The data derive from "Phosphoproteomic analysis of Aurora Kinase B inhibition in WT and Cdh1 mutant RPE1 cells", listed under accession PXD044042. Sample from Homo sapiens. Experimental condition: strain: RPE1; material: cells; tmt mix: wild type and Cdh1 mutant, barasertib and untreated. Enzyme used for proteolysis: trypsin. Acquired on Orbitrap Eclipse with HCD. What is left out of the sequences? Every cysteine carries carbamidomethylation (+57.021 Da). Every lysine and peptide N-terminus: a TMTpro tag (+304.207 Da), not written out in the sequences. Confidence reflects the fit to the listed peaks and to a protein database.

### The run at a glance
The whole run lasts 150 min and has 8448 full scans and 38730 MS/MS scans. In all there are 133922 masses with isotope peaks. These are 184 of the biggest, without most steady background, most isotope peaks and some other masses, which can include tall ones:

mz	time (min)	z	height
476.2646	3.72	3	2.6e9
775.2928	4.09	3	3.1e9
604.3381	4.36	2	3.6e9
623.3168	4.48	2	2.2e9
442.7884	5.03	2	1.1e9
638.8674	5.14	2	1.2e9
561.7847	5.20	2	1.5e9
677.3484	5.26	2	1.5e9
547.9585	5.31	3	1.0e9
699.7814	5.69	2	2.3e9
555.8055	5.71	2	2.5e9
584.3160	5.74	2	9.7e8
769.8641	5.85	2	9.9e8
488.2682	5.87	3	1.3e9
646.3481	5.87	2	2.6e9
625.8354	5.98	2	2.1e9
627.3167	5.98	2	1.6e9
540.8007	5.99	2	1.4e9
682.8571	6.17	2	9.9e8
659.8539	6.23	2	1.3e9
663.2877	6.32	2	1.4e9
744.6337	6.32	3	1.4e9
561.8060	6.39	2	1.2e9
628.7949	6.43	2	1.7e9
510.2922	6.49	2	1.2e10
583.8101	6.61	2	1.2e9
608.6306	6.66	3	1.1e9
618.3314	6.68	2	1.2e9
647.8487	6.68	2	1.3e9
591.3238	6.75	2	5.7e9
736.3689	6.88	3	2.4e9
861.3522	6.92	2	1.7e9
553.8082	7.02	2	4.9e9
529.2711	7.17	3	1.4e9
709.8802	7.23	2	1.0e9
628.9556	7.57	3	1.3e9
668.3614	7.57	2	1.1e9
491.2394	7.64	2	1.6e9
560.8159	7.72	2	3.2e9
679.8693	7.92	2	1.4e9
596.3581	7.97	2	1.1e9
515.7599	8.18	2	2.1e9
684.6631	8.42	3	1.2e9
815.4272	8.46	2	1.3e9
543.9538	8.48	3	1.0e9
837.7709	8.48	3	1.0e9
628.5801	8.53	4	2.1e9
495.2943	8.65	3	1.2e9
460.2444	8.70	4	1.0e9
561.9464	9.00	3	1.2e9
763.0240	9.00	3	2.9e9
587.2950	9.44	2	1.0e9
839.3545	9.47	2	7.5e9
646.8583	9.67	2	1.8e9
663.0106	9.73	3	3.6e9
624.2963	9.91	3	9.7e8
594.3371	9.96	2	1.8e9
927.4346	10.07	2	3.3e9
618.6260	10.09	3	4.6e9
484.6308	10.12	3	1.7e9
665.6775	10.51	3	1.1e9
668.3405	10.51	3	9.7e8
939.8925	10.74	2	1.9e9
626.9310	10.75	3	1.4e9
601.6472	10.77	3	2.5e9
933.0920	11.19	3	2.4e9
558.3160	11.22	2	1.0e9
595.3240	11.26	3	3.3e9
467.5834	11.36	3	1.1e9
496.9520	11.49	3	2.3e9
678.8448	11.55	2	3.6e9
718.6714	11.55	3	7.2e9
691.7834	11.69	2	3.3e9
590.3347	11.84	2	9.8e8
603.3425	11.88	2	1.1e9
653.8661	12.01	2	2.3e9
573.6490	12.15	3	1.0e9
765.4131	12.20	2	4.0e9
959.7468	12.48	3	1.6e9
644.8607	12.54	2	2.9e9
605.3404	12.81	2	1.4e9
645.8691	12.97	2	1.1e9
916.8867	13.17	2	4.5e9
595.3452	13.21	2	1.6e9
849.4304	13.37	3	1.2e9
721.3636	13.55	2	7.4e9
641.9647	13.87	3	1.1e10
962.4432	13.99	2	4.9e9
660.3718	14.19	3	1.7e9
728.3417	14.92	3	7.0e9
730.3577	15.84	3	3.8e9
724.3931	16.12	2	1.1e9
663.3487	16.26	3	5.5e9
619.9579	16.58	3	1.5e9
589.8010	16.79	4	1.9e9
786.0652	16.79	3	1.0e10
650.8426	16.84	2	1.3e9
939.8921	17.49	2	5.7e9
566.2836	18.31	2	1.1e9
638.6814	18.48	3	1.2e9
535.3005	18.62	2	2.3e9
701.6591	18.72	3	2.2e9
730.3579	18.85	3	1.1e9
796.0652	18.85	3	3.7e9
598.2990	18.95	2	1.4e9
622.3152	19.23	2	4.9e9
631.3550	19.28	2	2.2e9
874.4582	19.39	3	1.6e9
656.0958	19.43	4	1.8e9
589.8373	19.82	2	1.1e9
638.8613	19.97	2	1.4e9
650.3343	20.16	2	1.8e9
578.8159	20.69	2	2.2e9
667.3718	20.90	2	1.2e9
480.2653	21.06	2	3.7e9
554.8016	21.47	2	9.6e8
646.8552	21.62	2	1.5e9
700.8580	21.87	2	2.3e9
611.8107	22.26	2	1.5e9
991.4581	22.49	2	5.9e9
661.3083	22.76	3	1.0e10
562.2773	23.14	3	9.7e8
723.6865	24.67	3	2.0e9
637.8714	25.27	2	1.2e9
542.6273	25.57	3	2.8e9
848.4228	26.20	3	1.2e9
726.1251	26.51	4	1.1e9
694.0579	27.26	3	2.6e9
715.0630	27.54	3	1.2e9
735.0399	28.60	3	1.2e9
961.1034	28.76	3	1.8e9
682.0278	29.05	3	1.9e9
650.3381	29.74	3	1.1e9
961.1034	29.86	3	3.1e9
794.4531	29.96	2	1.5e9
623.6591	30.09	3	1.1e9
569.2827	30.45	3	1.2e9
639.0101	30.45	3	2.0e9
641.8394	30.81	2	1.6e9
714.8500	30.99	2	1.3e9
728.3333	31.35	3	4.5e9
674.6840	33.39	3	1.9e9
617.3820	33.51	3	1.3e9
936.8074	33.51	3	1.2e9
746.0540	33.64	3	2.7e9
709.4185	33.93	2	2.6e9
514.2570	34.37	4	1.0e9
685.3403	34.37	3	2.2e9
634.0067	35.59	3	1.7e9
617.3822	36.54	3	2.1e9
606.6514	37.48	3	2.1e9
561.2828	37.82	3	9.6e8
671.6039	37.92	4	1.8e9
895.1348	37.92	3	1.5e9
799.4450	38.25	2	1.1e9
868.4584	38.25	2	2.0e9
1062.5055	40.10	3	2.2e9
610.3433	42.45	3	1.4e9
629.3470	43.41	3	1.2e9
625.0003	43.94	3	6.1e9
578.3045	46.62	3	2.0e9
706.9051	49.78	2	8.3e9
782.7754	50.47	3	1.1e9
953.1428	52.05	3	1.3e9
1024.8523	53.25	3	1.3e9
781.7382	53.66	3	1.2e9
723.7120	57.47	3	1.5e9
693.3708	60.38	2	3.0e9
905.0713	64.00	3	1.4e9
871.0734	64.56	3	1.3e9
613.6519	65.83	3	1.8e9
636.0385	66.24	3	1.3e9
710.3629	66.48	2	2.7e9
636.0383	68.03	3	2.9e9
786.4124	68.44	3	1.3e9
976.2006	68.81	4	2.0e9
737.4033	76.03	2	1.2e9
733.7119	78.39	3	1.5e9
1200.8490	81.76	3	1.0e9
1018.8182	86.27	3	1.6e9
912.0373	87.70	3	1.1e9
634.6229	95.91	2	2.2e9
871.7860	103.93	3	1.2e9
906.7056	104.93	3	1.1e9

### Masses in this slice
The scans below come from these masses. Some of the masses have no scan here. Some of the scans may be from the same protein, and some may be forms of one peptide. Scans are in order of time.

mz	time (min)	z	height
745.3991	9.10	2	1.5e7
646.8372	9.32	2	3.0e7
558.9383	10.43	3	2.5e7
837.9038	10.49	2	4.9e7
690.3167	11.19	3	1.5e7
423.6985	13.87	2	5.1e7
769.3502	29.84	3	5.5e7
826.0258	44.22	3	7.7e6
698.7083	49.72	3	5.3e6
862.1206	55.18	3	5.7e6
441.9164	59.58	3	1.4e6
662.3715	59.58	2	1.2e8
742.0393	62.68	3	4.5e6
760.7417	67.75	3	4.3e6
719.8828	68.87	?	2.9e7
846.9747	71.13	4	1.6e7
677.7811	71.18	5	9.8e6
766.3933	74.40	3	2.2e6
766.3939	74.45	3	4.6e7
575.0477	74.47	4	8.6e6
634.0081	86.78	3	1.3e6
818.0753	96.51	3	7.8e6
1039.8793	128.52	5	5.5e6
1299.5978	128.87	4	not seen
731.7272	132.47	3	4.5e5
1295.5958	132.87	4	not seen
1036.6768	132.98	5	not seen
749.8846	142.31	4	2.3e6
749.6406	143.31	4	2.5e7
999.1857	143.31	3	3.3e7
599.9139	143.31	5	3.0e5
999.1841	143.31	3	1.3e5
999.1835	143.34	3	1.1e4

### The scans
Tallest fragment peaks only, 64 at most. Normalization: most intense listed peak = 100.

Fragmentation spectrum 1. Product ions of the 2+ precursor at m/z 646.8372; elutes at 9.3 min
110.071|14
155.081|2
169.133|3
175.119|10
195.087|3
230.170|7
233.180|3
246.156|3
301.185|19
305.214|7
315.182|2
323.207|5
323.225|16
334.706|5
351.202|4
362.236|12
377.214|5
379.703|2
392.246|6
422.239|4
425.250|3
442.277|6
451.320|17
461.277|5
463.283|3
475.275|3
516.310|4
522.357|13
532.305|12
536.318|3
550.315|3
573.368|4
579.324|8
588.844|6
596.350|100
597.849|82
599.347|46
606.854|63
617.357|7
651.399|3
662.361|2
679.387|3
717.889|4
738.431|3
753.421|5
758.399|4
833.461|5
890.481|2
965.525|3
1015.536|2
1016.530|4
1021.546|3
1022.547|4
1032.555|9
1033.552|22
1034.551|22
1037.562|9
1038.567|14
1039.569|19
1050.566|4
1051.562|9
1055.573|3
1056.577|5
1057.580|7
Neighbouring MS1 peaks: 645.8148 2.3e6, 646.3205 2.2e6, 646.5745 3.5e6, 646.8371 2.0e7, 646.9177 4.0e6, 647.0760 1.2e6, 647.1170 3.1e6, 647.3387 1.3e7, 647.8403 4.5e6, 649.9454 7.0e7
Peak annotations:
175.12  y1
246.16  y2
442.28  y4
596.35  y6
362.24  b1
516.31  b3
425.25  y4-NH3
579.32  y6-NH3
679.39  y7-H3PO4
833.46  y9-H3PO4
599.35  b4-H3PO4
753.42  b6-H3PO4
597.85  precursor-H3PO4(2+)
155.08  int PG
351.20  int PGPV
422.24  int PGPVA
305.21  tag ion
Putative peptide: GPGT(+79.97)PGPVAR
Confidence: 0.99
Also possible: nothing close
Source protein: ADP-ribosylation factor-like protein 6-interacting protein 6 (ARL6IP6, Q8N6S5)

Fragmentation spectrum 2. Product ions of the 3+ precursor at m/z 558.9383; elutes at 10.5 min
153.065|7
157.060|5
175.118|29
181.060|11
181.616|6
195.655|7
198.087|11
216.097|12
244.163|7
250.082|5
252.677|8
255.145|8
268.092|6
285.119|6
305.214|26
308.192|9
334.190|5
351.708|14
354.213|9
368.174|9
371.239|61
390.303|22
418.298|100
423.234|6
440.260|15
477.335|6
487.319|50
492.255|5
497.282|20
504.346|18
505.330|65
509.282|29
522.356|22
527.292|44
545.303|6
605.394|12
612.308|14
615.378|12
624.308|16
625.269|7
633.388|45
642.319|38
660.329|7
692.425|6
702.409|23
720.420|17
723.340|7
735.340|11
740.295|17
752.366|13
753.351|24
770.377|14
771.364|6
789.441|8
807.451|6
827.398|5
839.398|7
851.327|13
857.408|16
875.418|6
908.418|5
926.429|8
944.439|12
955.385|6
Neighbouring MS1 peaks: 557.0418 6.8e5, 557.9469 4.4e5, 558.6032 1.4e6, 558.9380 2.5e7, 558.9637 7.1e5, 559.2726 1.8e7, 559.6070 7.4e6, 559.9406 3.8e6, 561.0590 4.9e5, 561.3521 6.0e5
Peak annotations:
175.12  y1
371.24  y3
625.27  y5
740.30  y6
955.39  y8
418.30  b1
505.33  b2
633.39  b3
720.42  b4
807.45  b5
354.21  y3-NH3
440.26  y4-H3PO4
527.29  y5-H3PO4
642.32  y6-H3PO4
770.38  y7-H3PO4
851.33  y7-NH3
857.41  y8-H3PO4
944.44  y9-H3PO4
487.32  b2-H2O
615.38  b3-H2O
702.41  b4-H2O
789.44  b5-H2O
390.30  a1
477.34  a2
605.39  a3
692.43  a4
198.09  int SQ-H2O
216.10  int SQ
305.21  tag ion
Putative peptide: LSQSSQDSS(+79.97)PVR
Confidence: 0.95
Also possible: nothing close
Source protein: Histone acetyltransferase KAT7 (KAT7, O95251)

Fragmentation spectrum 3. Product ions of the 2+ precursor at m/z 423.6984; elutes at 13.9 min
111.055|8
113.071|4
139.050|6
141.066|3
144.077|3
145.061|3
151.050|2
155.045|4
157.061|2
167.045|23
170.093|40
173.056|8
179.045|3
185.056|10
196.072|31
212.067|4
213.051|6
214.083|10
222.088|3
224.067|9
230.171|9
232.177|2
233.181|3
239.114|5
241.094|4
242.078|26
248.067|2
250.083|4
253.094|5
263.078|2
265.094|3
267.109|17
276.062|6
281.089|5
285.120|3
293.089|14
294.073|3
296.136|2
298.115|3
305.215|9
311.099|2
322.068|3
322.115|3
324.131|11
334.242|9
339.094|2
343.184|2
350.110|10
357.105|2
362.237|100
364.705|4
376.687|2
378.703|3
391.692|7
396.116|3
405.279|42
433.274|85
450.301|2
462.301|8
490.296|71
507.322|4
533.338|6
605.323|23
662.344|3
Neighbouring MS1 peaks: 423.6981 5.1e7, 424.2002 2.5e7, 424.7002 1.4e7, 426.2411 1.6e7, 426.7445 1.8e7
Peak annotations: none
Putative peptide: unknown

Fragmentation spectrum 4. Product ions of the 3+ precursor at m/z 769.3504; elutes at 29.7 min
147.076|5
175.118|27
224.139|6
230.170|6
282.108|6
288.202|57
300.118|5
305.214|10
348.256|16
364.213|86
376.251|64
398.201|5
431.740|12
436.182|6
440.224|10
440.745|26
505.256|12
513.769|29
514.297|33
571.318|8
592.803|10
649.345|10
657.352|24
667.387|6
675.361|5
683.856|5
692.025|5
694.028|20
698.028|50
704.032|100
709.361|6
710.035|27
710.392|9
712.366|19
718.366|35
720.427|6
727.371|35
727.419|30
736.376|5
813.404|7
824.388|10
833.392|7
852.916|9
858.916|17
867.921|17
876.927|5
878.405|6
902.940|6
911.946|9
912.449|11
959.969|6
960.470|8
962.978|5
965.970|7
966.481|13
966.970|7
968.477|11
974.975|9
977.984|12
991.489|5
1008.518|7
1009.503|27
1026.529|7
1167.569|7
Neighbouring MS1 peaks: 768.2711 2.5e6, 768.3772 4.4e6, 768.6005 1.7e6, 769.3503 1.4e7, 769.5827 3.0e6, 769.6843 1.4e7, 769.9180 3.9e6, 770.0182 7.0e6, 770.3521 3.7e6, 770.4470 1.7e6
Peak annotations:
175.12  y1
288.20  y2
514.30  y4
727.42  y6
364.21  y6(2+)
1026.53  y9
513.77  y9(2+)
592.80  y11(2+)
649.35  y12(2+)
376.25  b1
675.36  b4
710.39  y6-NH3
912.45  y8-NH3
1008.52  y9-H2O
1009.50  y9-NH3
505.26  y9-NH3(2+)
1167.57  y11-NH3
683.86  y13-H3PO4(2+)
657.35  b4-H2O
348.26  a1
282.11  int PSD-H2O
300.12  int PSD
440.22  int GRPE
305.21  tag ion
Putative peptide: APSDS(+79.97)S(+79.97)LGTPSDGRPELR
Confidence: 0.50
Also possible: APS(+79.97)DSS(+79.97)LGTPSDGRPELR (0.45)
Source protein: Cdc42-interacting protein 4 (TRIP10, Q15642)

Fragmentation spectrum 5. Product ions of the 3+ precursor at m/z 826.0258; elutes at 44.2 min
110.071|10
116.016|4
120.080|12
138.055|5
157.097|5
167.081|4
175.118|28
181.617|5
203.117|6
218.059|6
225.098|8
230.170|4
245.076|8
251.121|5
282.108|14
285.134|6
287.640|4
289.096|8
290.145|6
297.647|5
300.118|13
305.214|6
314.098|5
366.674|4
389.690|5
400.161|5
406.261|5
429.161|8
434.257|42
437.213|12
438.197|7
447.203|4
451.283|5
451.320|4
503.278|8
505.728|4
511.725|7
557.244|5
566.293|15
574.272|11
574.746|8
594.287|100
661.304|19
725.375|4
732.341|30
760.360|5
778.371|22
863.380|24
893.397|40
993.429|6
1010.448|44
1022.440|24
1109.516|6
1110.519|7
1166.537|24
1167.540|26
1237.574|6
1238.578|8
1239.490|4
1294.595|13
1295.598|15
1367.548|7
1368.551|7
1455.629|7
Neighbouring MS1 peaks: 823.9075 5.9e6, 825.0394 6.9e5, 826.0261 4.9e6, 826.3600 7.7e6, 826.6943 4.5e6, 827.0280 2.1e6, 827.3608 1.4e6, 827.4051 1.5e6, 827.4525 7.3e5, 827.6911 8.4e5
Peak annotations:
175.12  y1
290.15  y2
437.21  y3
574.27  y4
287.64  y4(2+)
661.30  y5
732.34  y6
366.67  y6(2+)
863.38  y7
1010.45  y8
505.73  y8(2+)
1109.52  y9
1166.54  y10
1237.57  y11
1294.60  y12
434.26  b1
594.29  b2
778.37  b4
893.40  b5
1022.44  b6
1239.49  b8
1367.55  b10
557.24  y4-NH3
993.43  y8-NH3
760.36  b4-H2O
406.26  a1
566.29  a2
157.10  int GV
218.06  int CG
225.10  int SH
245.08  int DE
282.11  int PSD-H2O
285.13  int HF
289.10  int CGA
300.12  int PSD
400.16  int HFD
429.16  int PSDE
110.07  immonium H
120.08  immonium F
305.21  tag ion
1110.52  y9 M+1
1167.54  y10 M+1
1238.58  y11 M+1
1295.60  y12 M+1
1368.55  b10 M+1
Putative peptide: ECPSDECGAGVFMASHFDR
Confidence: 0.99
Also possible: nothing close
Source protein: Ubiquitin-ribosomal protein eS31 fusion protein (RPS27A, P62979)

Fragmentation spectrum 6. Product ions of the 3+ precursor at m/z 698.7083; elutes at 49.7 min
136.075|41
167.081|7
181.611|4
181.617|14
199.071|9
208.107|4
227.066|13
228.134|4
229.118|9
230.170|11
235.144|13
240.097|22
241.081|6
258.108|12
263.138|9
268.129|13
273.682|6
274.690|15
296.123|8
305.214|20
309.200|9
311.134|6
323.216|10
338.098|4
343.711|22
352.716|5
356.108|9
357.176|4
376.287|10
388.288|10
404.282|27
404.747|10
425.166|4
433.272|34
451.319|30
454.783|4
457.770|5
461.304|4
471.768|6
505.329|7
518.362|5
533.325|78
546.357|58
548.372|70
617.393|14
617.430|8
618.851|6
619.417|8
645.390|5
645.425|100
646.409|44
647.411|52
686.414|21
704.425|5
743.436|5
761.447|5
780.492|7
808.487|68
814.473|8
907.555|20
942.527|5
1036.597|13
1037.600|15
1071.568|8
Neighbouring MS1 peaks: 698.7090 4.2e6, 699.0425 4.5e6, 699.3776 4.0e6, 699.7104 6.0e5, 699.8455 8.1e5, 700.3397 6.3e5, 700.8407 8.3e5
Peak annotations:
451.32  y1
548.37  y2
274.69  y2(2+)
433.27  b1
546.36  b2
645.43  b3
808.49  b4
907.56  b5
1036.60  b6
617.39  y3-H3PO4
309.20  y3-H3PO4(2+)
704.43  y4-H3PO4
352.72  y4-H3PO4(2+)
761.45  y5-H3PO4
518.36  a2
617.43  a3
780.49  a4
229.12  int VE
235.14  int VY-CO
240.10  int EQ-H2O
258.11  int EQ
263.14  int VY
357.18  int VEQ
136.08  immonium Y
305.21  tag ion
1037.60  b6 M+1
Putative peptide: QLVYVEQAGSS(+79.97)PK
Confidence: 0.99
Also possible: nothing close
Source protein: Rho GTPase-activating protein 39 (ARHGAP39, Q9C0H5)

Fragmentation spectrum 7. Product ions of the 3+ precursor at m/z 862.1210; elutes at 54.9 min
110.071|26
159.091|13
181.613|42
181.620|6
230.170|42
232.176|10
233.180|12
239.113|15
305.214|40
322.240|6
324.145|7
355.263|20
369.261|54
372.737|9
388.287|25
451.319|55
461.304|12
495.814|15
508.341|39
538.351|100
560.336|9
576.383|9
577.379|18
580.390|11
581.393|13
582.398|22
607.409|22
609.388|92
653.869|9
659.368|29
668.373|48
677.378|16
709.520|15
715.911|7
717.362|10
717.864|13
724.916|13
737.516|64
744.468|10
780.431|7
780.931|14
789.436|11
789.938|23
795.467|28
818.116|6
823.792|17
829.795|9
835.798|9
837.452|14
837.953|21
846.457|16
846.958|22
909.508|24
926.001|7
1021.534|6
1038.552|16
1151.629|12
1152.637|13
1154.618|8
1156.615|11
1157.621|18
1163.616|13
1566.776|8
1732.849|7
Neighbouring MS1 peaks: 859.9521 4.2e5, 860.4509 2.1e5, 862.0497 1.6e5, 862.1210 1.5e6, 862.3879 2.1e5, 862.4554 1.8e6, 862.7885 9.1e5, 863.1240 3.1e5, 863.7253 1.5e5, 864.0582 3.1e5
Peak annotations:
451.32  y1
538.35  y2
609.39  y3
795.47  y4
909.51  y5
1038.55  y6
1151.63  y7
737.52  b1
369.26  b1(2+)
461.30  b3(2+)
717.36  b7(2+)
1021.53  y6-NH3
495.81  b4-H3PO4(2+)
560.34  b5-H3PO4(2+)
668.37  b7-H3PO4(2+)
724.92  b8-H3PO4(2+)
789.44  b9-H3PO4(2+)
846.46  b10-H3PO4(2+)
709.52  a1
159.09  immonium W
305.21  tag ion
717.86  b7(2+) M+1
846.96  b10-H3PO4(2+) M+1
1152.64  y7 M+1
Putative peptide: KPSS(+79.97)ETDIENWASK
Confidence: 0.95
Also possible: nothing close
Source protein: Rho GTPase-activating protein 39 (ARHGAP39, Q9C0H5)

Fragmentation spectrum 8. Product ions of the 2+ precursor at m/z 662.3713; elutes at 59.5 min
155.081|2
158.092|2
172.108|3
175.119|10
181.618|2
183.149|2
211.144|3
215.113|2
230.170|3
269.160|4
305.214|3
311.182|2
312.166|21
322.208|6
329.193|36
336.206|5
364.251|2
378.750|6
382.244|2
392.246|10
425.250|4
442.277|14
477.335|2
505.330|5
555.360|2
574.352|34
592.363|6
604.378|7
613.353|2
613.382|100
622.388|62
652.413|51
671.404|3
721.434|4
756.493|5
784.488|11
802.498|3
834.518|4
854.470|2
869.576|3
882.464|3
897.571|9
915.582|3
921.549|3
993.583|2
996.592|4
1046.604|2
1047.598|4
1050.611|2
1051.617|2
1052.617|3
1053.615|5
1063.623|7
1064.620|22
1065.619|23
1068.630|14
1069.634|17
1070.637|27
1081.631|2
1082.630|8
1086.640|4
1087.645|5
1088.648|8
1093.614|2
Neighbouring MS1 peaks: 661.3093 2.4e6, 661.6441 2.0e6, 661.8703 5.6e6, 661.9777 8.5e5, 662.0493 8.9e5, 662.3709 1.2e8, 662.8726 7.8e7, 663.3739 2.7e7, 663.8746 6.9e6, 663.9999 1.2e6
Peak annotations:
175.12  y1
329.19  y3
442.28  y4
555.36  y5
652.41  y6
392.25  b1
505.33  b2
882.46  b5
158.09  y1-NH3
215.11  y2-NH3
311.18  y3-H2O
312.17  y3-NH3
425.25  y4-NH3
721.43  y7-H3PO4
834.52  y8-H3PO4
574.35  b3-H3PO4
671.40  b4-H3PO4
784.49  b5-H3PO4
897.57  b6-H3PO4
364.25  a1
477.34  a2
854.47  a5
613.38  precursor-H3PO4(2+)
155.08  int PG
183.15  int PI-CO
211.14  int PI
305.21  tag ion
Putative peptide: SLS(+79.97)PILPGR
Confidence: 0.99
Also possible: nothing close
Source protein: Rho guanine nucleotide exchange factor 18 (ARHGEF18, Q6ZSZ5)

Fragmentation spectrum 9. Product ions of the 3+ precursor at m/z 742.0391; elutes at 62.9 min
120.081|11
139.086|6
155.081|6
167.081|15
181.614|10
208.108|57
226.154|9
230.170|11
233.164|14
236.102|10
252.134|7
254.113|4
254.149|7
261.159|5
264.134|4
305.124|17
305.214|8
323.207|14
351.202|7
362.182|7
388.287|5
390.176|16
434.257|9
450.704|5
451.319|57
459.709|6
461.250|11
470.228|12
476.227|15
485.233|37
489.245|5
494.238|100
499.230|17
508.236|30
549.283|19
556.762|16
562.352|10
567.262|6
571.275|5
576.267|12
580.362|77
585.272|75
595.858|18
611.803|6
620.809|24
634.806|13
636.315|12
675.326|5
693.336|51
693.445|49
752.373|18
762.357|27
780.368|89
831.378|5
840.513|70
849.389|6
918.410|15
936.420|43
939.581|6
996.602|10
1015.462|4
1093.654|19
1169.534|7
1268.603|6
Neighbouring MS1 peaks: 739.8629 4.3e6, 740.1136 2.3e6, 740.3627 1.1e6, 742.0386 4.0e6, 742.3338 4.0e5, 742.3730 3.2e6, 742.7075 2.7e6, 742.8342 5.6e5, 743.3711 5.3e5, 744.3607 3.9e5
Peak annotations:
451.32  y1
580.36  y2
693.45  y3
840.51  y4
939.58  y5
996.60  y6
1093.65  y7
595.86  y8(2+)
434.26  b1
549.28  b2
636.32  b3
693.34  b4
780.37  b5
562.35  y2-H2O
675.33  b4-H2O
762.36  b5-H2O
849.39  b6-H2O
936.42  b7-H3PO4
752.37  a5
155.08  int PG
233.16  int FL-CO
252.13  int PPG
254.15  int PGV
261.16  int FL
351.20  int PPGV
120.08  immonium F
305.21  tag ion
Putative peptide: EDSGSSS(+79.97)PPGVFLEK
Confidence: 0.85
Also possible: EDSGSS(+79.97)SPPGVFLEK (0.15)
Source protein: Rho GTPase-activating protein 39 (ARHGAP39, Q9C0H5)

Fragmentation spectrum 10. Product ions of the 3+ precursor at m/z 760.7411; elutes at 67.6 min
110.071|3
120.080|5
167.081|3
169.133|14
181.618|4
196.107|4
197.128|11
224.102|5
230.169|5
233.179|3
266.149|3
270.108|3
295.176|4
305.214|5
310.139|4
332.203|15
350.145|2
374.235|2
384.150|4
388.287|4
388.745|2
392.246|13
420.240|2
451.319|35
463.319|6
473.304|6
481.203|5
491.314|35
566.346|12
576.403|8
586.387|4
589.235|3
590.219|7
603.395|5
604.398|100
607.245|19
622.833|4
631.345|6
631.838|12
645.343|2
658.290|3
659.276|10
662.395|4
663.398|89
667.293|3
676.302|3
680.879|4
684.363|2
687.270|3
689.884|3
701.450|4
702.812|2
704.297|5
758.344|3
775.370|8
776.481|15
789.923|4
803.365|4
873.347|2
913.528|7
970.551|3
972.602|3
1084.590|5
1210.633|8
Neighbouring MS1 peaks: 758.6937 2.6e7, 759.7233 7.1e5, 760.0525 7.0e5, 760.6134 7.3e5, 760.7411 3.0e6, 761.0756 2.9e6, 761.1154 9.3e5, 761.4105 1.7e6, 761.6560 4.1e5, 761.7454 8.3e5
Peak annotations:
451.32  y1
566.35  y2
663.40  y3
332.20  y3(2+)
776.48  y4
388.75  y4(2+)
972.60  y6
392.25  b1
491.31  b2
604.40  b3
701.45  b4
913.53  b6
970.55  b7
1084.59  b8
789.92  y13-H3PO4(2+)
473.30  b2-H2O
586.39  b3-H2O
1210.63  b10-H3PO4
463.32  a2
576.40  a3
169.13  int PV-CO
197.13  int PV
270.11  int PDG
310.14  int PPD
384.15  int PDGN
481.20  int PPDGN
305.21  tag ion
Putative peptide: SVLPPDGNGS(+79.97)PVLPDK
Confidence: 0.99
Also possible: nothing close
Source protein: ADP-ribosylation factor-like protein 6-interacting protein 6 (ARL6IP6, Q8N6S5)

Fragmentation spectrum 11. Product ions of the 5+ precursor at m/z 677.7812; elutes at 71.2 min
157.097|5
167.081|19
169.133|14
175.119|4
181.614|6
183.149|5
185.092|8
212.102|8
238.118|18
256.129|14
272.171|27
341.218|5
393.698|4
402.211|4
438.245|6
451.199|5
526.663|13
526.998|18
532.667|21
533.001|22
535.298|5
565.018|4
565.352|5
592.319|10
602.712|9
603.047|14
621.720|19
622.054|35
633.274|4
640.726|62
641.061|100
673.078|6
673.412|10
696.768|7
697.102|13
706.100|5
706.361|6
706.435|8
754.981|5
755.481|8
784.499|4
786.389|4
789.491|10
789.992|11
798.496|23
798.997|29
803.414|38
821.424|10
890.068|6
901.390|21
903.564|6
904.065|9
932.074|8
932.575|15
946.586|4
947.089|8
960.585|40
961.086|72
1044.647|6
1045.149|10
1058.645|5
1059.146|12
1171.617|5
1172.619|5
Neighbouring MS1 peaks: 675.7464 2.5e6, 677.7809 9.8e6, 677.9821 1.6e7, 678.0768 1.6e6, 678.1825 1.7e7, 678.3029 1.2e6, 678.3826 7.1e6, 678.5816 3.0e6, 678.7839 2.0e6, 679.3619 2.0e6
Peak annotations:
175.12  y1
272.17  y2
633.27  y5
901.39  y8
451.20  y8(2+)
754.98  b8(2+)
798.50  b9(2+)
532.67  b9(3+)
565.02  b10(3+)
903.56  b11(2+)
602.71  b11(3+)
932.07  b12(2+)
621.72  b12(3+)
960.59  b13(2+)
640.73  b13(3+)
673.08  b14(3+)
1058.65  b15(2+)
706.10  b15(3+)
438.25  y4-H3PO4
535.30  y5-H3PO4
592.32  y6-H3PO4
706.36  y7-H3PO4
803.41  y8-H3PO4
402.21  y8-H3PO4(2+)
1171.62  y12-H3PO4
789.49  b9-H2O(2+)
212.10  int GGP
238.12  int PSA-H2O
256.13  int PSA
533.00  b9(3+) M+1
565.35  b10(3+) M+1
603.05  b11(3+) M+1
622.05  b12(3+) M+1
641.06  b13(3+) M+1
673.41  b14(3+) M+1
706.44  b15(3+) M+1
755.48  b8(2+) M+1
789.99  b9-H2O(2+) M+1
799.00  b9(2+) M+1
904.07  b11(2+) M+1
932.58  b12(2+) M+1
961.09  b13(2+) M+1
1172.62  y12-H3PO4 M+1
Putative peptide: NKPRPPPLSPLGGPVPSALPNGPPS(+79.97)PR
Confidence: 0.99
Also possible: nothing close
Source protein: Cdc42-interacting protein 4 (TRIP10, Q15642)

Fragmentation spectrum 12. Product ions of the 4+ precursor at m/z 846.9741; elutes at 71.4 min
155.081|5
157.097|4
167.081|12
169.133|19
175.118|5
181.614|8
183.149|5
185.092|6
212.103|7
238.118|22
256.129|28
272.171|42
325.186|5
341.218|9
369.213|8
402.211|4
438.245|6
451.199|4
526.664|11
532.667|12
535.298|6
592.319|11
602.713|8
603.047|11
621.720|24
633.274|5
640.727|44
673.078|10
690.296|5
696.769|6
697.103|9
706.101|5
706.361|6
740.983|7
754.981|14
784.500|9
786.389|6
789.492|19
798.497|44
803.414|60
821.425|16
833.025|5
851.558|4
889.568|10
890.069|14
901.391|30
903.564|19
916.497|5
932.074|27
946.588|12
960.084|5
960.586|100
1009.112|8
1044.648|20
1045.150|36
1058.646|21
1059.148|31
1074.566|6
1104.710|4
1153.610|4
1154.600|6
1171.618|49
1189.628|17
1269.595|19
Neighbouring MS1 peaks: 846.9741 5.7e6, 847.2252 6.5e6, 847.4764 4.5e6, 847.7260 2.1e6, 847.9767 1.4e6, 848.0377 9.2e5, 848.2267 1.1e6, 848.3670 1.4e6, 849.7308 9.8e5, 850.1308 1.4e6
The same neutral mass as scan 11, in a different charge state and at about the same time. Shared peaks include scan 11's b14(3+), b15(2+), b15(3+), y1, y2, y5, y8 and y8(2+).
Peak annotations:
175.12  y1
272.17  y2
633.27  y5
690.30  y6
901.39  y8
451.20  y8(2+)
1269.60  y12
851.56  b2
1104.71  b4
754.98  b8(2+)
798.50  b9(2+)
532.67  b9(3+)
903.56  b11(2+)
602.71  b11(3+)
932.07  b12(2+)
621.72  b12(3+)
960.59  b13(2+)
640.73  b13(3+)
1009.11  b14(2+)
673.08  b14(3+)
1058.65  b15(2+)
706.10  b15(3+)
438.25  y4-H3PO4
535.30  y5-H3PO4
592.32  y6-H3PO4
706.36  y7-H3PO4
803.41  y8-H3PO4
402.21  y8-H3PO4(2+)
916.50  y9-H3PO4
1074.57  y11-H3PO4
1171.62  y12-H3PO4
789.49  b9-H2O(2+)
155.08  int GP
157.10  int SP-CO
167.08  int SP-H2O
185.09  int SP
212.10  int PN
238.12  int PSA-H2O
256.13  int PSA
325.19  int LPN
369.21  int PSAL
603.05  b11(3+) M+1
1059.15  b15(2+) M+1
Putative peptide: NKPRPPPLSPLGGPVPSALPNGPPS(+79.97)PR
Confidence: 0.99
Also possible: nothing close
Source protein: Cdc42-interacting protein 4 (TRIP10, Q15642)

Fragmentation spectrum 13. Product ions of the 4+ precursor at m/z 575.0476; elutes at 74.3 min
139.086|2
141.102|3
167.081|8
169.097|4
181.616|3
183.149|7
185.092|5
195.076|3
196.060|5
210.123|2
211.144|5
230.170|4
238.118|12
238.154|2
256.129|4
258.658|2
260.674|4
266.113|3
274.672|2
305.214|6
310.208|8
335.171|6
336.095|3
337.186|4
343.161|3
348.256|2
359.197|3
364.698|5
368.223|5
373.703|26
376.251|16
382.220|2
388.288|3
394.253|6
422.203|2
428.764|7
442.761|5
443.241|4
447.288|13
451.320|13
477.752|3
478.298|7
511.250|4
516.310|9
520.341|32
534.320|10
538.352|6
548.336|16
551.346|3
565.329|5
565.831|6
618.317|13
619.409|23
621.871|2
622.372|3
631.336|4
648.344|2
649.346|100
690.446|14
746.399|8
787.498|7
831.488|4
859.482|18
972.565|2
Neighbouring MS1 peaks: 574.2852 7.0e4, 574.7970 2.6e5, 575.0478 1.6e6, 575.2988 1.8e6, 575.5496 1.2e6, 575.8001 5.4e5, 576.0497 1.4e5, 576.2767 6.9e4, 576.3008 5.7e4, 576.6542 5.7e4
Peak annotations:
451.32  y1
618.32  y2
359.20  y3(2+)
443.24  y5(2+)
376.25  b1
447.29  b2
534.32  b3
649.35  b4
746.40  b5
859.48  b6
972.57  b7
520.34  y2-H3PO4
260.67  y2-H3PO4(2+)
619.41  y3-H3PO4
310.21  y3-H3PO4(2+)
690.45  y4-H3PO4
787.50  y5-H3PO4
394.25  y5-H3PO4(2+)
477.75  y6-H3PO4(2+)
516.31  b3-H2O
631.34  b4-H2O
348.26  a1
831.49  a6
141.10  int PA-CO
169.10  int PA
183.15  int PL-CO
211.14  int PL
336.10  int S(+79.97)PA
305.21  tag ion
Putative peptide: AASDPLLSSVS(+79.97)PAVS(+79.97)K
Confidence: 0.90
Also possible: nothing close
Source protein: Transcription factor E3 (TFE3, P19532)

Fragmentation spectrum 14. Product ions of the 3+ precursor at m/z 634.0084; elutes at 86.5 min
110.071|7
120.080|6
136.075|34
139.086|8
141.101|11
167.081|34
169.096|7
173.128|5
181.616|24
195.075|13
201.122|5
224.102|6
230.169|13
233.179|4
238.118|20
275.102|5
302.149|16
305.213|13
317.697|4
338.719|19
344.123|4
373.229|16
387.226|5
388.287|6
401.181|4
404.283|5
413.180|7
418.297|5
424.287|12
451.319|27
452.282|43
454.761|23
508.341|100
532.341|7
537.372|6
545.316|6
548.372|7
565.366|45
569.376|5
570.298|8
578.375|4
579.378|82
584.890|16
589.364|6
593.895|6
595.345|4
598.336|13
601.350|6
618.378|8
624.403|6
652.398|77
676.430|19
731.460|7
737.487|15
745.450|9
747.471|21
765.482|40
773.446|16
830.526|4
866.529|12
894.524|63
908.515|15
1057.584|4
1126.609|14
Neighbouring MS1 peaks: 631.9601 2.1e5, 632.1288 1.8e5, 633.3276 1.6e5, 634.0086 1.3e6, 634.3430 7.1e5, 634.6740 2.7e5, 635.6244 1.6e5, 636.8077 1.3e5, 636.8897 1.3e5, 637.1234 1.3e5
Peak annotations:
451.32  y1
508.34  y2
579.38  y3
676.43  y4
338.72  y4(2+)
452.28  b1
565.37  b2
652.40  b3
765.48  b4
894.52  b5
1057.58  b6
745.45  y5-H3PO4
373.23  y5-H3PO4(2+)
908.52  y6-H3PO4
454.76  y6-H3PO4(2+)
747.47  b4-H2O
1126.61  b7-H3PO4
424.29  a1
537.37  a2
624.40  a3
737.49  a4
866.53  a5
601.35  precursor-H3PO4(3+)
141.10  int PA-CO
169.10  int PA
173.13  int LS-CO
201.12  int LS
120.08  immonium F
136.08  immonium Y
305.21  tag ion
Putative peptide: FLSLEYS(+79.97)PAGK
Confidence: 0.99
Also possible: nothing close
Source protein: Rho GTPase-activating protein 39 (ARHGAP39, Q9C0H5)

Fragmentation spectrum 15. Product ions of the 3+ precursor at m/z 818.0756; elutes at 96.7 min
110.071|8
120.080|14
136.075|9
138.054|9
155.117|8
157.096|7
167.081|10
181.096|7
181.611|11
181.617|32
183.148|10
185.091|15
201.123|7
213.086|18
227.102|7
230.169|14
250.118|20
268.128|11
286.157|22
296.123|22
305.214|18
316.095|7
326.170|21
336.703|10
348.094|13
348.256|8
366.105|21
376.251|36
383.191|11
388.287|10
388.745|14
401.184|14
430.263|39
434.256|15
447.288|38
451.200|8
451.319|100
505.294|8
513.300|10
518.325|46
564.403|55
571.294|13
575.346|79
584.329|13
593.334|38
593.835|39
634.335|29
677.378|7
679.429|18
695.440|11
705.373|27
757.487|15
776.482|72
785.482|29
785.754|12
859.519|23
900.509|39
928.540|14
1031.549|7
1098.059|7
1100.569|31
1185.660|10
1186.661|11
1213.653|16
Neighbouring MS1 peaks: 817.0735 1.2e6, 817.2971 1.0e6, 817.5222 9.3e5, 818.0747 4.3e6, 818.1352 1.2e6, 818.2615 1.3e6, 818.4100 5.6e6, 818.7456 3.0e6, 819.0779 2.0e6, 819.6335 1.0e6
Peak annotations:
451.32  y1
564.40  y2
679.43  y3
776.48  y4
388.75  y4(2+)
571.29  y7(2+)
376.25  b1
447.29  b2
518.33  b3
575.35  b4
785.48  b6
900.51  b7
1031.55  b8
859.52  y5-H3PO4
430.26  y5-H3PO4(2+)
1100.57  b9-H3PO4
1213.65  b10-H3PO4
348.26  a1
757.49  a6
157.10  int PS-CO
167.08  int PS-H2O
185.09  int PS
213.09  int PD
326.17  int PLD
348.09  int PST(+79.97)-H2O
366.11  int PST(+79.97)
383.19  int GPLD
305.21  tag ion
Putative peptide: AAAGPLDMS(+79.97)LPST(+79.97)PDIK
Confidence: 0.95
Also possible: nothing close
Source protein: Cyclic AMP-dependent transcription factor ATF-7 (ATF7, P17544)

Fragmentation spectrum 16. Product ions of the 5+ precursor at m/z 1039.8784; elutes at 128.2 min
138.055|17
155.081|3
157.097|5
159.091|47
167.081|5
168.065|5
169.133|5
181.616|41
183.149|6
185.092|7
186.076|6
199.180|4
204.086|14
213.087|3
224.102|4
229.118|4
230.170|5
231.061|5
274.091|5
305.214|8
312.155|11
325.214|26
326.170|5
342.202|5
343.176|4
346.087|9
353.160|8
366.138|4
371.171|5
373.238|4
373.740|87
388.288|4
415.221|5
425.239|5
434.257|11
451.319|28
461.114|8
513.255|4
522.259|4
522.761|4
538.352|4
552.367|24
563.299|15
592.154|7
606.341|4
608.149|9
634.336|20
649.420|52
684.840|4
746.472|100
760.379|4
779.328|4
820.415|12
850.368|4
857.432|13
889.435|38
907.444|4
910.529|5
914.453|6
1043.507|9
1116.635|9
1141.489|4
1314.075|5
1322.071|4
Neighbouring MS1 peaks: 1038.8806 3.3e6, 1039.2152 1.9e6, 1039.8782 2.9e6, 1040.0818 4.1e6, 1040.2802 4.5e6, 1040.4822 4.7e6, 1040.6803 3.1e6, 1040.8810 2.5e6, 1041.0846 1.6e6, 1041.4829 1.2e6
Peak annotations:
451.32  y1
552.37  y2
649.42  y3
325.21  y3(2+)
746.47  y4
373.74  y4(2+)
1116.64  y7
434.26  b1
563.30  b2
634.34  b3
820.42  b4
1141.49  b7
889.44  b5-H3PO4
1043.51  b7-H3PO4
606.34  a3
155.08  int PG
157.10  int PS-CO
167.08  int PS-H2O
185.09  int PS
229.12  int LD
231.06  int DD
312.16  int PVD
326.17  int PLD
342.20  int DIL
346.09  int DDD
353.16  int PSW-H2O
371.17  int PSW
425.24  int PVDI
461.11  int DDDD
159.09  immonium W
305.21  tag ion
Putative peptide: EEAWS(+79.97)PGPLDSEDQQMASHENPVDILIM(+15.99)DDDDVPSWPPTK
Confidence: 0.90
Also possible: nothing close
Source protein: Zinc finger protein 787 (ZNF787, Q6DD87)

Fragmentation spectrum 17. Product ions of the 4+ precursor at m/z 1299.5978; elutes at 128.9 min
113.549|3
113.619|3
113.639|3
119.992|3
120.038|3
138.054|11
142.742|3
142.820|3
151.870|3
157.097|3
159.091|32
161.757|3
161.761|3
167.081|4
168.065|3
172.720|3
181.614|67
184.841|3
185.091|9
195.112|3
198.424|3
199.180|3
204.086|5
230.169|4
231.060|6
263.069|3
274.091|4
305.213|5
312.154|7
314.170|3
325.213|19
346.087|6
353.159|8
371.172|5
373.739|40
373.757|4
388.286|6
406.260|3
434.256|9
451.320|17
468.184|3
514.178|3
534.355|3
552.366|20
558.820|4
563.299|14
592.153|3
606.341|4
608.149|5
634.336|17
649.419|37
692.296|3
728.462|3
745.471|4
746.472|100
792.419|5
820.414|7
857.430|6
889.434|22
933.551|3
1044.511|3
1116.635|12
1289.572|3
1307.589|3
Peak annotations:
451.32  y1
552.37  y2
649.42  y3
325.21  y3(2+)
746.47  y4
373.74  y4(2+)
1116.64  y7
558.82  y7(2+)
434.26  b1
563.30  b2
634.34  b3
820.41  b4
534.36  y2-H2O
728.46  y4-H2O
889.43  b5-H3PO4
406.26  a1
606.34  a3
792.42  a4
157.10  int PS-CO
167.08  int PS-H2O
185.09  int PS
195.11  int PP
231.06  int DD
263.07  int M(+15.99)D
312.15  int PVD
346.09  int DDD
353.16  int PSW-H2O
371.17  int PSW
468.18  int SHEN
159.09  immonium W
305.21  tag ion
Putative peptide: EEAWS(+79.97)PGPLDSEDQQMASHENPVDILIM(+15.99)DDDDVPSWPPTK
Confidence: 0.40
Also possible: EEAWS(+79.97)PGPLDSEDQQM(+15.99)ASHENPVDILIMDDDDVPSWPPTK (0.40); something else (0.20)
Source protein: Zinc finger protein 787 (ZNF787, Q6DD87), if the peptide is right

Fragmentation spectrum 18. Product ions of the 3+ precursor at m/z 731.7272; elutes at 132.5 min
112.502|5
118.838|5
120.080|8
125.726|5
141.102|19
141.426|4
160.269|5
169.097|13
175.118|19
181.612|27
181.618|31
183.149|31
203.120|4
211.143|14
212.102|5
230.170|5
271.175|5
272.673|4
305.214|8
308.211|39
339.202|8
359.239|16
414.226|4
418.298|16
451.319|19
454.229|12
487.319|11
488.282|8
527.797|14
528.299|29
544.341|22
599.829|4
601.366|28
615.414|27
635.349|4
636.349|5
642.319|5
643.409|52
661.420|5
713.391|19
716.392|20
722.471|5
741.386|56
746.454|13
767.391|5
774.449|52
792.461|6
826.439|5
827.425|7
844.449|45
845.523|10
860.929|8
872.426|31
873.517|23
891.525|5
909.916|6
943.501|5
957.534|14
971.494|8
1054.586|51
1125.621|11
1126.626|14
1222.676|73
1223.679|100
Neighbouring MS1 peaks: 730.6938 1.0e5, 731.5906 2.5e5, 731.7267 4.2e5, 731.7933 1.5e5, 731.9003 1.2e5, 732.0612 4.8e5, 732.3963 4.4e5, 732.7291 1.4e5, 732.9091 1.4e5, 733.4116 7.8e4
Peak annotations:
175.12  y1
359.24  y3
488.28  y4
601.37  y5
716.39  y6
844.45  y7
957.53  y8
1054.59  y9
527.80  y9(2+)
1125.62  y10
1222.68  y11
418.30  b1
642.32  b3
741.39  b4
872.43  b5
971.49  b6
271.18  y2-NH3
826.44  y7-H2O
827.43  y7-NH3
487.32  b2-H3PO4
544.34  b3-H3PO4
643.41  b4-H3PO4
774.45  b5-H3PO4
873.52  b6-H3PO4
713.39  a4
943.50  a6
141.10  int PA-CO
169.10  int PA
183.15  int PI-CO
211.14  int PI
339.20  int PIQ
454.23  int PIQD
305.21  tag ion
1126.63  y10 M+1
1223.68  y11 M+1
Putative peptide: LS(+79.97)GVMVPAPIQDLEALR
Confidence: 0.99
Also possible: nothing close
Source protein: Ataxin-10 (ATXN10, Q9UBB4)

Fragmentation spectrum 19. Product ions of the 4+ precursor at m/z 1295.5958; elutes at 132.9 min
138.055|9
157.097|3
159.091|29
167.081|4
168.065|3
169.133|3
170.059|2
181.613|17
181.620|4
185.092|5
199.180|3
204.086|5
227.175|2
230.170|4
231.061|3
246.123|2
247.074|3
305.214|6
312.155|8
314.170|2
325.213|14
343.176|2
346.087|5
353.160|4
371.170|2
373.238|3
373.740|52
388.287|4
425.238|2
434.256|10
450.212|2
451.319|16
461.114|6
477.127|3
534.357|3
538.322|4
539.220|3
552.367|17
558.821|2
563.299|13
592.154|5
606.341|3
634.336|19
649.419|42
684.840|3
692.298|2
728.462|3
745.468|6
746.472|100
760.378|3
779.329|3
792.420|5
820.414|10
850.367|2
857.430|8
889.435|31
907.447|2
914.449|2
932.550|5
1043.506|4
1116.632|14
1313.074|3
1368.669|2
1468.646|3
Relative to scan 16, this peptide measures about 16.00 Da lighter. Shared peaks include that scan's b4, y1, y2, y3, y3(2+), y4, y4(2+) and y7.
Peak annotations:
451.32  y1
552.37  y2
649.42  y3
325.21  y3(2+)
746.47  y4
373.74  y4(2+)
932.55  y5
1116.63  y7
558.82  y7(2+)
434.26  b1
563.30  b2
634.34  b3
820.41  b4
534.36  y2-H2O
728.46  y4-H2O
889.44  b5-H3PO4
1043.51  b7-H3PO4
1368.67  b10-H3PO4
1313.07  b21-H3PO4(2+)
1468.65  b24-H3PO4(2+)
606.34  a3
792.42  a4
157.10  int PS-CO
167.08  int PS-H2O
185.09  int PS
199.18  int IL-CO
227.18  int IL
231.06  int DD
247.07  int MD
312.16  int PVD
346.09  int DDD
353.16  int PSW-H2O
371.17  int PSW
425.24  int PVDI
461.11  int DDDD
477.13  int MDDD
538.32  int PVDIL
159.09  immonium W
305.21  tag ion
Putative peptide: EEAWS(+79.97)PGPLDSEDQQMASHENPVDILIMDDDDVPSWPPTK
Confidence: 0.85
Also possible: something else (0.15)
Source protein: Zinc finger protein 787 (ZNF787, Q6DD87)

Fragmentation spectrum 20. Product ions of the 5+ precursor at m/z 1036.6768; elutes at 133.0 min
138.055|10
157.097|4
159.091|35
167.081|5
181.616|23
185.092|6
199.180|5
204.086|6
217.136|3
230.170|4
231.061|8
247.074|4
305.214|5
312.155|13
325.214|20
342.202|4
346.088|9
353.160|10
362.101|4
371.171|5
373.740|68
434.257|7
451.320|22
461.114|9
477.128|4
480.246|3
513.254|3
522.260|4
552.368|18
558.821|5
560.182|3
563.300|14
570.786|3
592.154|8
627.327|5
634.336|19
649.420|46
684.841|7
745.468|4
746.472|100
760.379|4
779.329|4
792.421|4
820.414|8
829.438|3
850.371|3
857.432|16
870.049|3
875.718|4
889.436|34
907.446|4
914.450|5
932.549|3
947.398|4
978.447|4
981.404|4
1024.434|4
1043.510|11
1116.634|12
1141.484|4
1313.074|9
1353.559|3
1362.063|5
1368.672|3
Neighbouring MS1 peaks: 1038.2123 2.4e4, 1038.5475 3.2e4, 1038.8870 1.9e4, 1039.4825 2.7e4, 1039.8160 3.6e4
Same neutral mass as scan 19, in a different charge state and at about the same time. Shared peaks include that scan's y2, y3, y3(2+), y4, y4(2+), y5, y7 and y7(2+).
Peak annotations:
451.32  y1
552.37  y2
649.42  y3
325.21  y3(2+)
746.47  y4
373.74  y4(2+)
932.55  y5
1116.63  y7
558.82  y7(2+)
434.26  b1
563.30  b2
634.34  b3
820.41  b4
1141.48  b7
1362.06  b21(2+)
889.44  b5-H3PO4
1043.51  b7-H3PO4
1368.67  b10-H3PO4
1313.07  b21-H3PO4(2+)
1353.56  b21-NH3(2+)
792.42  a4
157.10  int PS-CO
167.08  int PS-H2O
185.09  int PS
231.06  int DD
247.07  int MD
312.16  int PVD
342.20  int DIL
346.09  int DDD
353.16  int PSW-H2O
362.10  int MDD
371.17  int PSW
461.11  int DDDD
477.13  int MDDD
480.25  int PGPLD
159.09  immonium W
305.21  tag ion
Putative peptide: EEAWS(+79.97)PGPLDSEDQQMASHENPVDILIMDDDDVPSWPPTK
Confidence: 0.90
Also possible: nothing close
Source protein: Zinc finger protein 787 (ZNF787, Q6DD87)

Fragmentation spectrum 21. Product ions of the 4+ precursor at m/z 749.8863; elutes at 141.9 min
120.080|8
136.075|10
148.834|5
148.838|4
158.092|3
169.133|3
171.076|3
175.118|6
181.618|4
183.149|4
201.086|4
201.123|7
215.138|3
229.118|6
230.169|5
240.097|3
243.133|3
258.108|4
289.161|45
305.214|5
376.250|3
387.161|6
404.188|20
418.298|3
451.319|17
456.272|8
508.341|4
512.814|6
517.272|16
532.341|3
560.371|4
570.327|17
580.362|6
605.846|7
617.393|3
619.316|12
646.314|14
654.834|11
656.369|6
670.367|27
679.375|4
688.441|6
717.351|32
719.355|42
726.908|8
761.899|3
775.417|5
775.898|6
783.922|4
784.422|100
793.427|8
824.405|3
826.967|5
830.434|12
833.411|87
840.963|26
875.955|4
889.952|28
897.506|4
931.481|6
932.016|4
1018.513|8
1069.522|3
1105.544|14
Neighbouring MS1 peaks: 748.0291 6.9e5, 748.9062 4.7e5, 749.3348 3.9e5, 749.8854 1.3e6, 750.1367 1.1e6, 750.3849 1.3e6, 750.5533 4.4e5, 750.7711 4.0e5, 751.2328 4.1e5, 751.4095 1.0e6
Peak annotations:
175.12  y1
289.16  y3
404.19  y4
517.27  y5
646.31  y6
717.35  y7
830.43  y8
931.48  y9
1018.51  y10
1105.54  y11
532.34  b3
688.44  b4
619.32  b9(2+)
654.83  b10(2+)
719.36  b11(2+)
775.90  b12(2+)
833.41  b13(2+)
889.95  b14(2+)
158.09  y1-NH3
387.16  y4-NH3
456.27  b7-H3PO4(2+)
512.81  b8-H3PO4(2+)
570.33  b9-H3PO4(2+)
605.85  b10-H3PO4(2+)
670.37  b11-H3PO4(2+)
726.91  b12-H3PO4(2+)
784.42  b13-H3PO4(2+)
824.41  b13-H2O(2+)
840.96  b14-H3PO4(2+)
897.51  b15-H3PO4(2+)
201.09  int AE
201.12  int LS
215.14  int TL
229.12  int LD
243.13  int EI
305.21  tag ion
Putative peptide: GGLRPGS(+79.97)LDAEIDLLSSTLAELN(+0.98)GGR
Confidence: 0.90
Also possible: nothing close
Source protein: Thyroid receptor-interacting protein 6 (TRIP6, Q15654)

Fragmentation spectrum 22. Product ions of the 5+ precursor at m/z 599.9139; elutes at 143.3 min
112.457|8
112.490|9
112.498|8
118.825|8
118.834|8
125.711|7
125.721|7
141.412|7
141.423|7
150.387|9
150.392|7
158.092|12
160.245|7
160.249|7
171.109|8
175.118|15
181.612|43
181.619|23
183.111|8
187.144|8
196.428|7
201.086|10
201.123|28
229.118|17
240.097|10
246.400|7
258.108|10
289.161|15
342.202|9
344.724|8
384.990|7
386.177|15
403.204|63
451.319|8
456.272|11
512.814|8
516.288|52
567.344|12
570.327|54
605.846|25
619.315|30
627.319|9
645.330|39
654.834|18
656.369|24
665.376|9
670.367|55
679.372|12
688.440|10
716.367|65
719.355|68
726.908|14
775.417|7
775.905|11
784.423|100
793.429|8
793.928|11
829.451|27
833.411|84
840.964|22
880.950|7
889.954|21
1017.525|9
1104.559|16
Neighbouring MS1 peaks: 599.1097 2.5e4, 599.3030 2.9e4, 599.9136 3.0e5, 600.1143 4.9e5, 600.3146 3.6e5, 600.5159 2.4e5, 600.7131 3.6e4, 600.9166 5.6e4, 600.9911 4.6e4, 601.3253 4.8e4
Against scan 21, this peptide measures about 0.98 Da lighter. Recurring here: that scan's b4, b9(2+), b10(2+), b11(2+), b13(2+), b14(2+), y1 and y3. Moved by the same mass: that scan's y4 to 403.20, y5 to 516.29, y6 to 645.33, y7 to 716.37, y8 to 829.45.
Peak annotations:
175.12  y1
289.16  y3
403.20  y4
516.29  y5
645.33  y6
716.37  y7
829.45  y8
1017.53  y10
1104.56  y11
688.44  b4
344.72  b4(2+)
619.32  b9(2+)
654.83  b10(2+)
719.36  b11(2+)
833.41  b13(2+)
889.95  b14(2+)
158.09  y1-NH3
386.18  y4-NH3
627.32  y6-H2O
456.27  b7-H3PO4(2+)
512.81  b8-H3PO4(2+)
570.33  b9-H3PO4(2+)
605.85  b10-H3PO4(2+)
670.37  b11-H3PO4(2+)
726.91  b12-H3PO4(2+)
784.42  b13-H3PO4(2+)
840.96  b14-H3PO4(2+)
880.95  b14-H2O(2+)
183.11  int LS-H2O
201.09  int AE
201.12  int LS
229.12  int LD
342.20  int IDL
Putative peptide: GGLRPGS(+79.97)LDAEIDLLSSTLAELNGGR
Confidence: 0.99
Also possible: nothing close
Source protein: Thyroid receptor-interacting protein 6 (TRIP6, Q15654)

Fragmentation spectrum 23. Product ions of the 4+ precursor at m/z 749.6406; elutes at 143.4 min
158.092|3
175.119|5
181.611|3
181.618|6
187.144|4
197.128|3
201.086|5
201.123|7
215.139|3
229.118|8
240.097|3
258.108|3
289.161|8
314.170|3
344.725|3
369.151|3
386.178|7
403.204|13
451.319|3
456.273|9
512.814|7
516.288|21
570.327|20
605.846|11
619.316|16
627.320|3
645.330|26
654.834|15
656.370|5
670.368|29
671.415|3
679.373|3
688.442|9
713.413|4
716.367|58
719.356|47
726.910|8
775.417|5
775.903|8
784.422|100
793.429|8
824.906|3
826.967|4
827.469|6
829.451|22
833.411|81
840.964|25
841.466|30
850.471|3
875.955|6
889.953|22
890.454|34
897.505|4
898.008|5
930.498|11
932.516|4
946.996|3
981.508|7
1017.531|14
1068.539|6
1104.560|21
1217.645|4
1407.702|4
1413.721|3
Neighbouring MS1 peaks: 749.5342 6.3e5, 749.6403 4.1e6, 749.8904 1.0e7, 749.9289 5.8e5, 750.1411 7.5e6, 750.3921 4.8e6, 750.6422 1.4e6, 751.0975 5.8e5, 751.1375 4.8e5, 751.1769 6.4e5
The same neutral mass as scan 22, at another charge and at about the same time. Shared peaks include scan 22's y3, y4, y5, y6, y7, y8, y10 and y11.
Peak annotations:
175.12  y1
289.16  y3
403.20  y4
516.29  y5
645.33  y6
716.37  y7
829.45  y8
930.50  y9
1017.53  y10
1104.56  y11
1217.65  y12
688.44  b4
344.73  b4(2+)
619.32  b9(2+)
654.83  b10(2+)
719.36  b11(2+)
775.90  b12(2+)
833.41  b13(2+)
889.95  b14(2+)
158.09  y1-NH3
386.18  y4-NH3
627.32  y6-H2O
671.42  b4-NH3
456.27  b7-H3PO4(2+)
512.81  b8-H3PO4(2+)
570.33  b9-H3PO4(2+)
605.85  b10-H3PO4(2+)
670.37  b11-H3PO4(2+)
726.91  b12-H3PO4(2+)
784.42  b13-H3PO4(2+)
840.96  b14-H3PO4(2+)
897.51  b15-H3PO4(2+)
187.14  int TL-CO
197.13  int TL-H2O
201.09  int AE
201.12  int LS
215.14  int TL
229.12  int LD
314.17  int AEI
841.47  b14-H3PO4(2+) M+1
890.45  b14(2+) M+1
898.01  b15-H3PO4(2+) M+1
Putative peptide: GGLRPGS(+79.97)LDAEIDLLSSTLAELNGGR
Confidence: 0.99
Also possible: nothing close
Source protein: Thyroid receptor-interacting protein 6 (TRIP6, Q15654)

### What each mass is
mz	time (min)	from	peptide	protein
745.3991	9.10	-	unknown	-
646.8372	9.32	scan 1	GPGT(+79.97)PGPVAR	ARL6IP6
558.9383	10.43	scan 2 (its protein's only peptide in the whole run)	LSQSSQDSS(+79.97)PVR	KAT7 (rests on one peptide)
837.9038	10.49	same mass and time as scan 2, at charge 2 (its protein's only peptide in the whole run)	LSQSSQDSS(+79.97)PVR	KAT7 (rests on one peptide)
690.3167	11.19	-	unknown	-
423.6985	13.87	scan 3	unknown	-
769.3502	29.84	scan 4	APSDS(+79.97)S(+79.97)LGTPSDGRPELR (site uncertain)	TRIP10
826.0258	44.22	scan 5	ECPSDECGAGVFMASHFDR	RPS27A
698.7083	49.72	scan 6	QLVYVEQAGSS(+79.97)PK	ARHGAP39
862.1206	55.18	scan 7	KPSS(+79.97)ETDIENWASK	ARHGAP39
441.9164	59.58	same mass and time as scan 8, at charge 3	SLS(+79.97)PILPGR	ARHGEF18
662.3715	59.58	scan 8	SLS(+79.97)PILPGR	ARHGEF18
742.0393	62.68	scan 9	EDSGSSS(+79.97)PPGVFLEK (site uncertain)	ARHGAP39
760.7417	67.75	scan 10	SVLPPDGNGS(+79.97)PVLPDK	ARL6IP6
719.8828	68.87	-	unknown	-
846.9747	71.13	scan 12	NKPRPPPLSPLGGPVPSALPNGPPS(+79.97)PR	TRIP10
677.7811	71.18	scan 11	NKPRPPPLSPLGGPVPSALPNGPPS(+79.97)PR	TRIP10
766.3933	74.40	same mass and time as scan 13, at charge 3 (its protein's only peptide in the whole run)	AASDPLLSSVS(+79.97)PAVS(+79.97)K	TFE3 (rests on one peptide)
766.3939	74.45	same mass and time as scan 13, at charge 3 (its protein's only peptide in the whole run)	AASDPLLSSVS(+79.97)PAVS(+79.97)K	TFE3 (rests on one peptide)
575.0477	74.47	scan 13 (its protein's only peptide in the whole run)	AASDPLLSSVS(+79.97)PAVS(+79.97)K	TFE3 (rests on one peptide)
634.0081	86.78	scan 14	FLSLEYS(+79.97)PAGK	ARHGAP39
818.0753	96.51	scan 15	AAAGPLDMS(+79.97)LPST(+79.97)PDIK	ATF7
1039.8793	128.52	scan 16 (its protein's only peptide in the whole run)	EEAWS(+79.97)PGPLDSEDQQMASHENPVDILIM(+15.99)DDDDVPSWPPTK	ZNF787 (rests on one peptide)
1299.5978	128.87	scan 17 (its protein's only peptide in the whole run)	EEAWS(+79.97)PGPLDSEDQQMASHENPVDILIM(+15.99)DDDDVPSWPPTK (only a guess)	ZNF787, if the peptide is right (rests on one peptide)
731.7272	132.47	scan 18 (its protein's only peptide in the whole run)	LS(+79.97)GVMVPAPIQDLEALR	ATXN10 (rests on one peptide)
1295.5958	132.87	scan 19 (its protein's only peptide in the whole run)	EEAWS(+79.97)PGPLDSEDQQMASHENPVDILIMDDDDVPSWPPTK	ZNF787 (rests on one peptide)
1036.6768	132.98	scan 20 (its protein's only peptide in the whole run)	EEAWS(+79.97)PGPLDSEDQQMASHENPVDILIMDDDDVPSWPPTK	ZNF787 (rests on one peptide)
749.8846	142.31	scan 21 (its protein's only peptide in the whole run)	GGLRPGS(+79.97)LDAEIDLLSSTLAELN(+0.98)GGR	TRIP6 (rests on one peptide)
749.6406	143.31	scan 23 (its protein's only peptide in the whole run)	GGLRPGS(+79.97)LDAEIDLLSSTLAELNGGR	TRIP6 (rests on one peptide)
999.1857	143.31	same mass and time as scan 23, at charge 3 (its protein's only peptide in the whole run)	GGLRPGS(+79.97)LDAEIDLLSSTLAELNGGR	TRIP6 (rests on one peptide)
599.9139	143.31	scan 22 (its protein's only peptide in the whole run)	GGLRPGS(+79.97)LDAEIDLLSSTLAELNGGR	TRIP6 (rests on one peptide)
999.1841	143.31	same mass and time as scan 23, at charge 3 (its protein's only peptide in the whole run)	GGLRPGS(+79.97)LDAEIDLLSSTLAELNGGR	TRIP6 (rests on one peptide)
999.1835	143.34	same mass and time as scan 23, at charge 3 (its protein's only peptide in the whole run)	GGLRPGS(+79.97)LDAEIDLLSSTLAELNGGR	TRIP6 (rests on one peptide)

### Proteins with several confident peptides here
- Scans 1 and 10: 2 peptides of ADP-ribosylation factor-like protein 6-interacting protein 6 (ARL6IP6, Q8N6S5). These scans cover residues 16-25 and 71-86 of its 226 residues.
- Scans 4, 11 and 12: 2 peptides of Cdc42-interacting protein 4 (TRIP10, Q15642). These scans cover residues 294-311 and 327-353 of its 601 residues.
- Scans 6, 7, 9 and 14: 4 peptides of Rho GTPase-activating protein 39 (ARHGAP39, Q9C0H5). These scans cover residues 167-181, 382-392, 397-409 and 687-700 of its 1083 residues.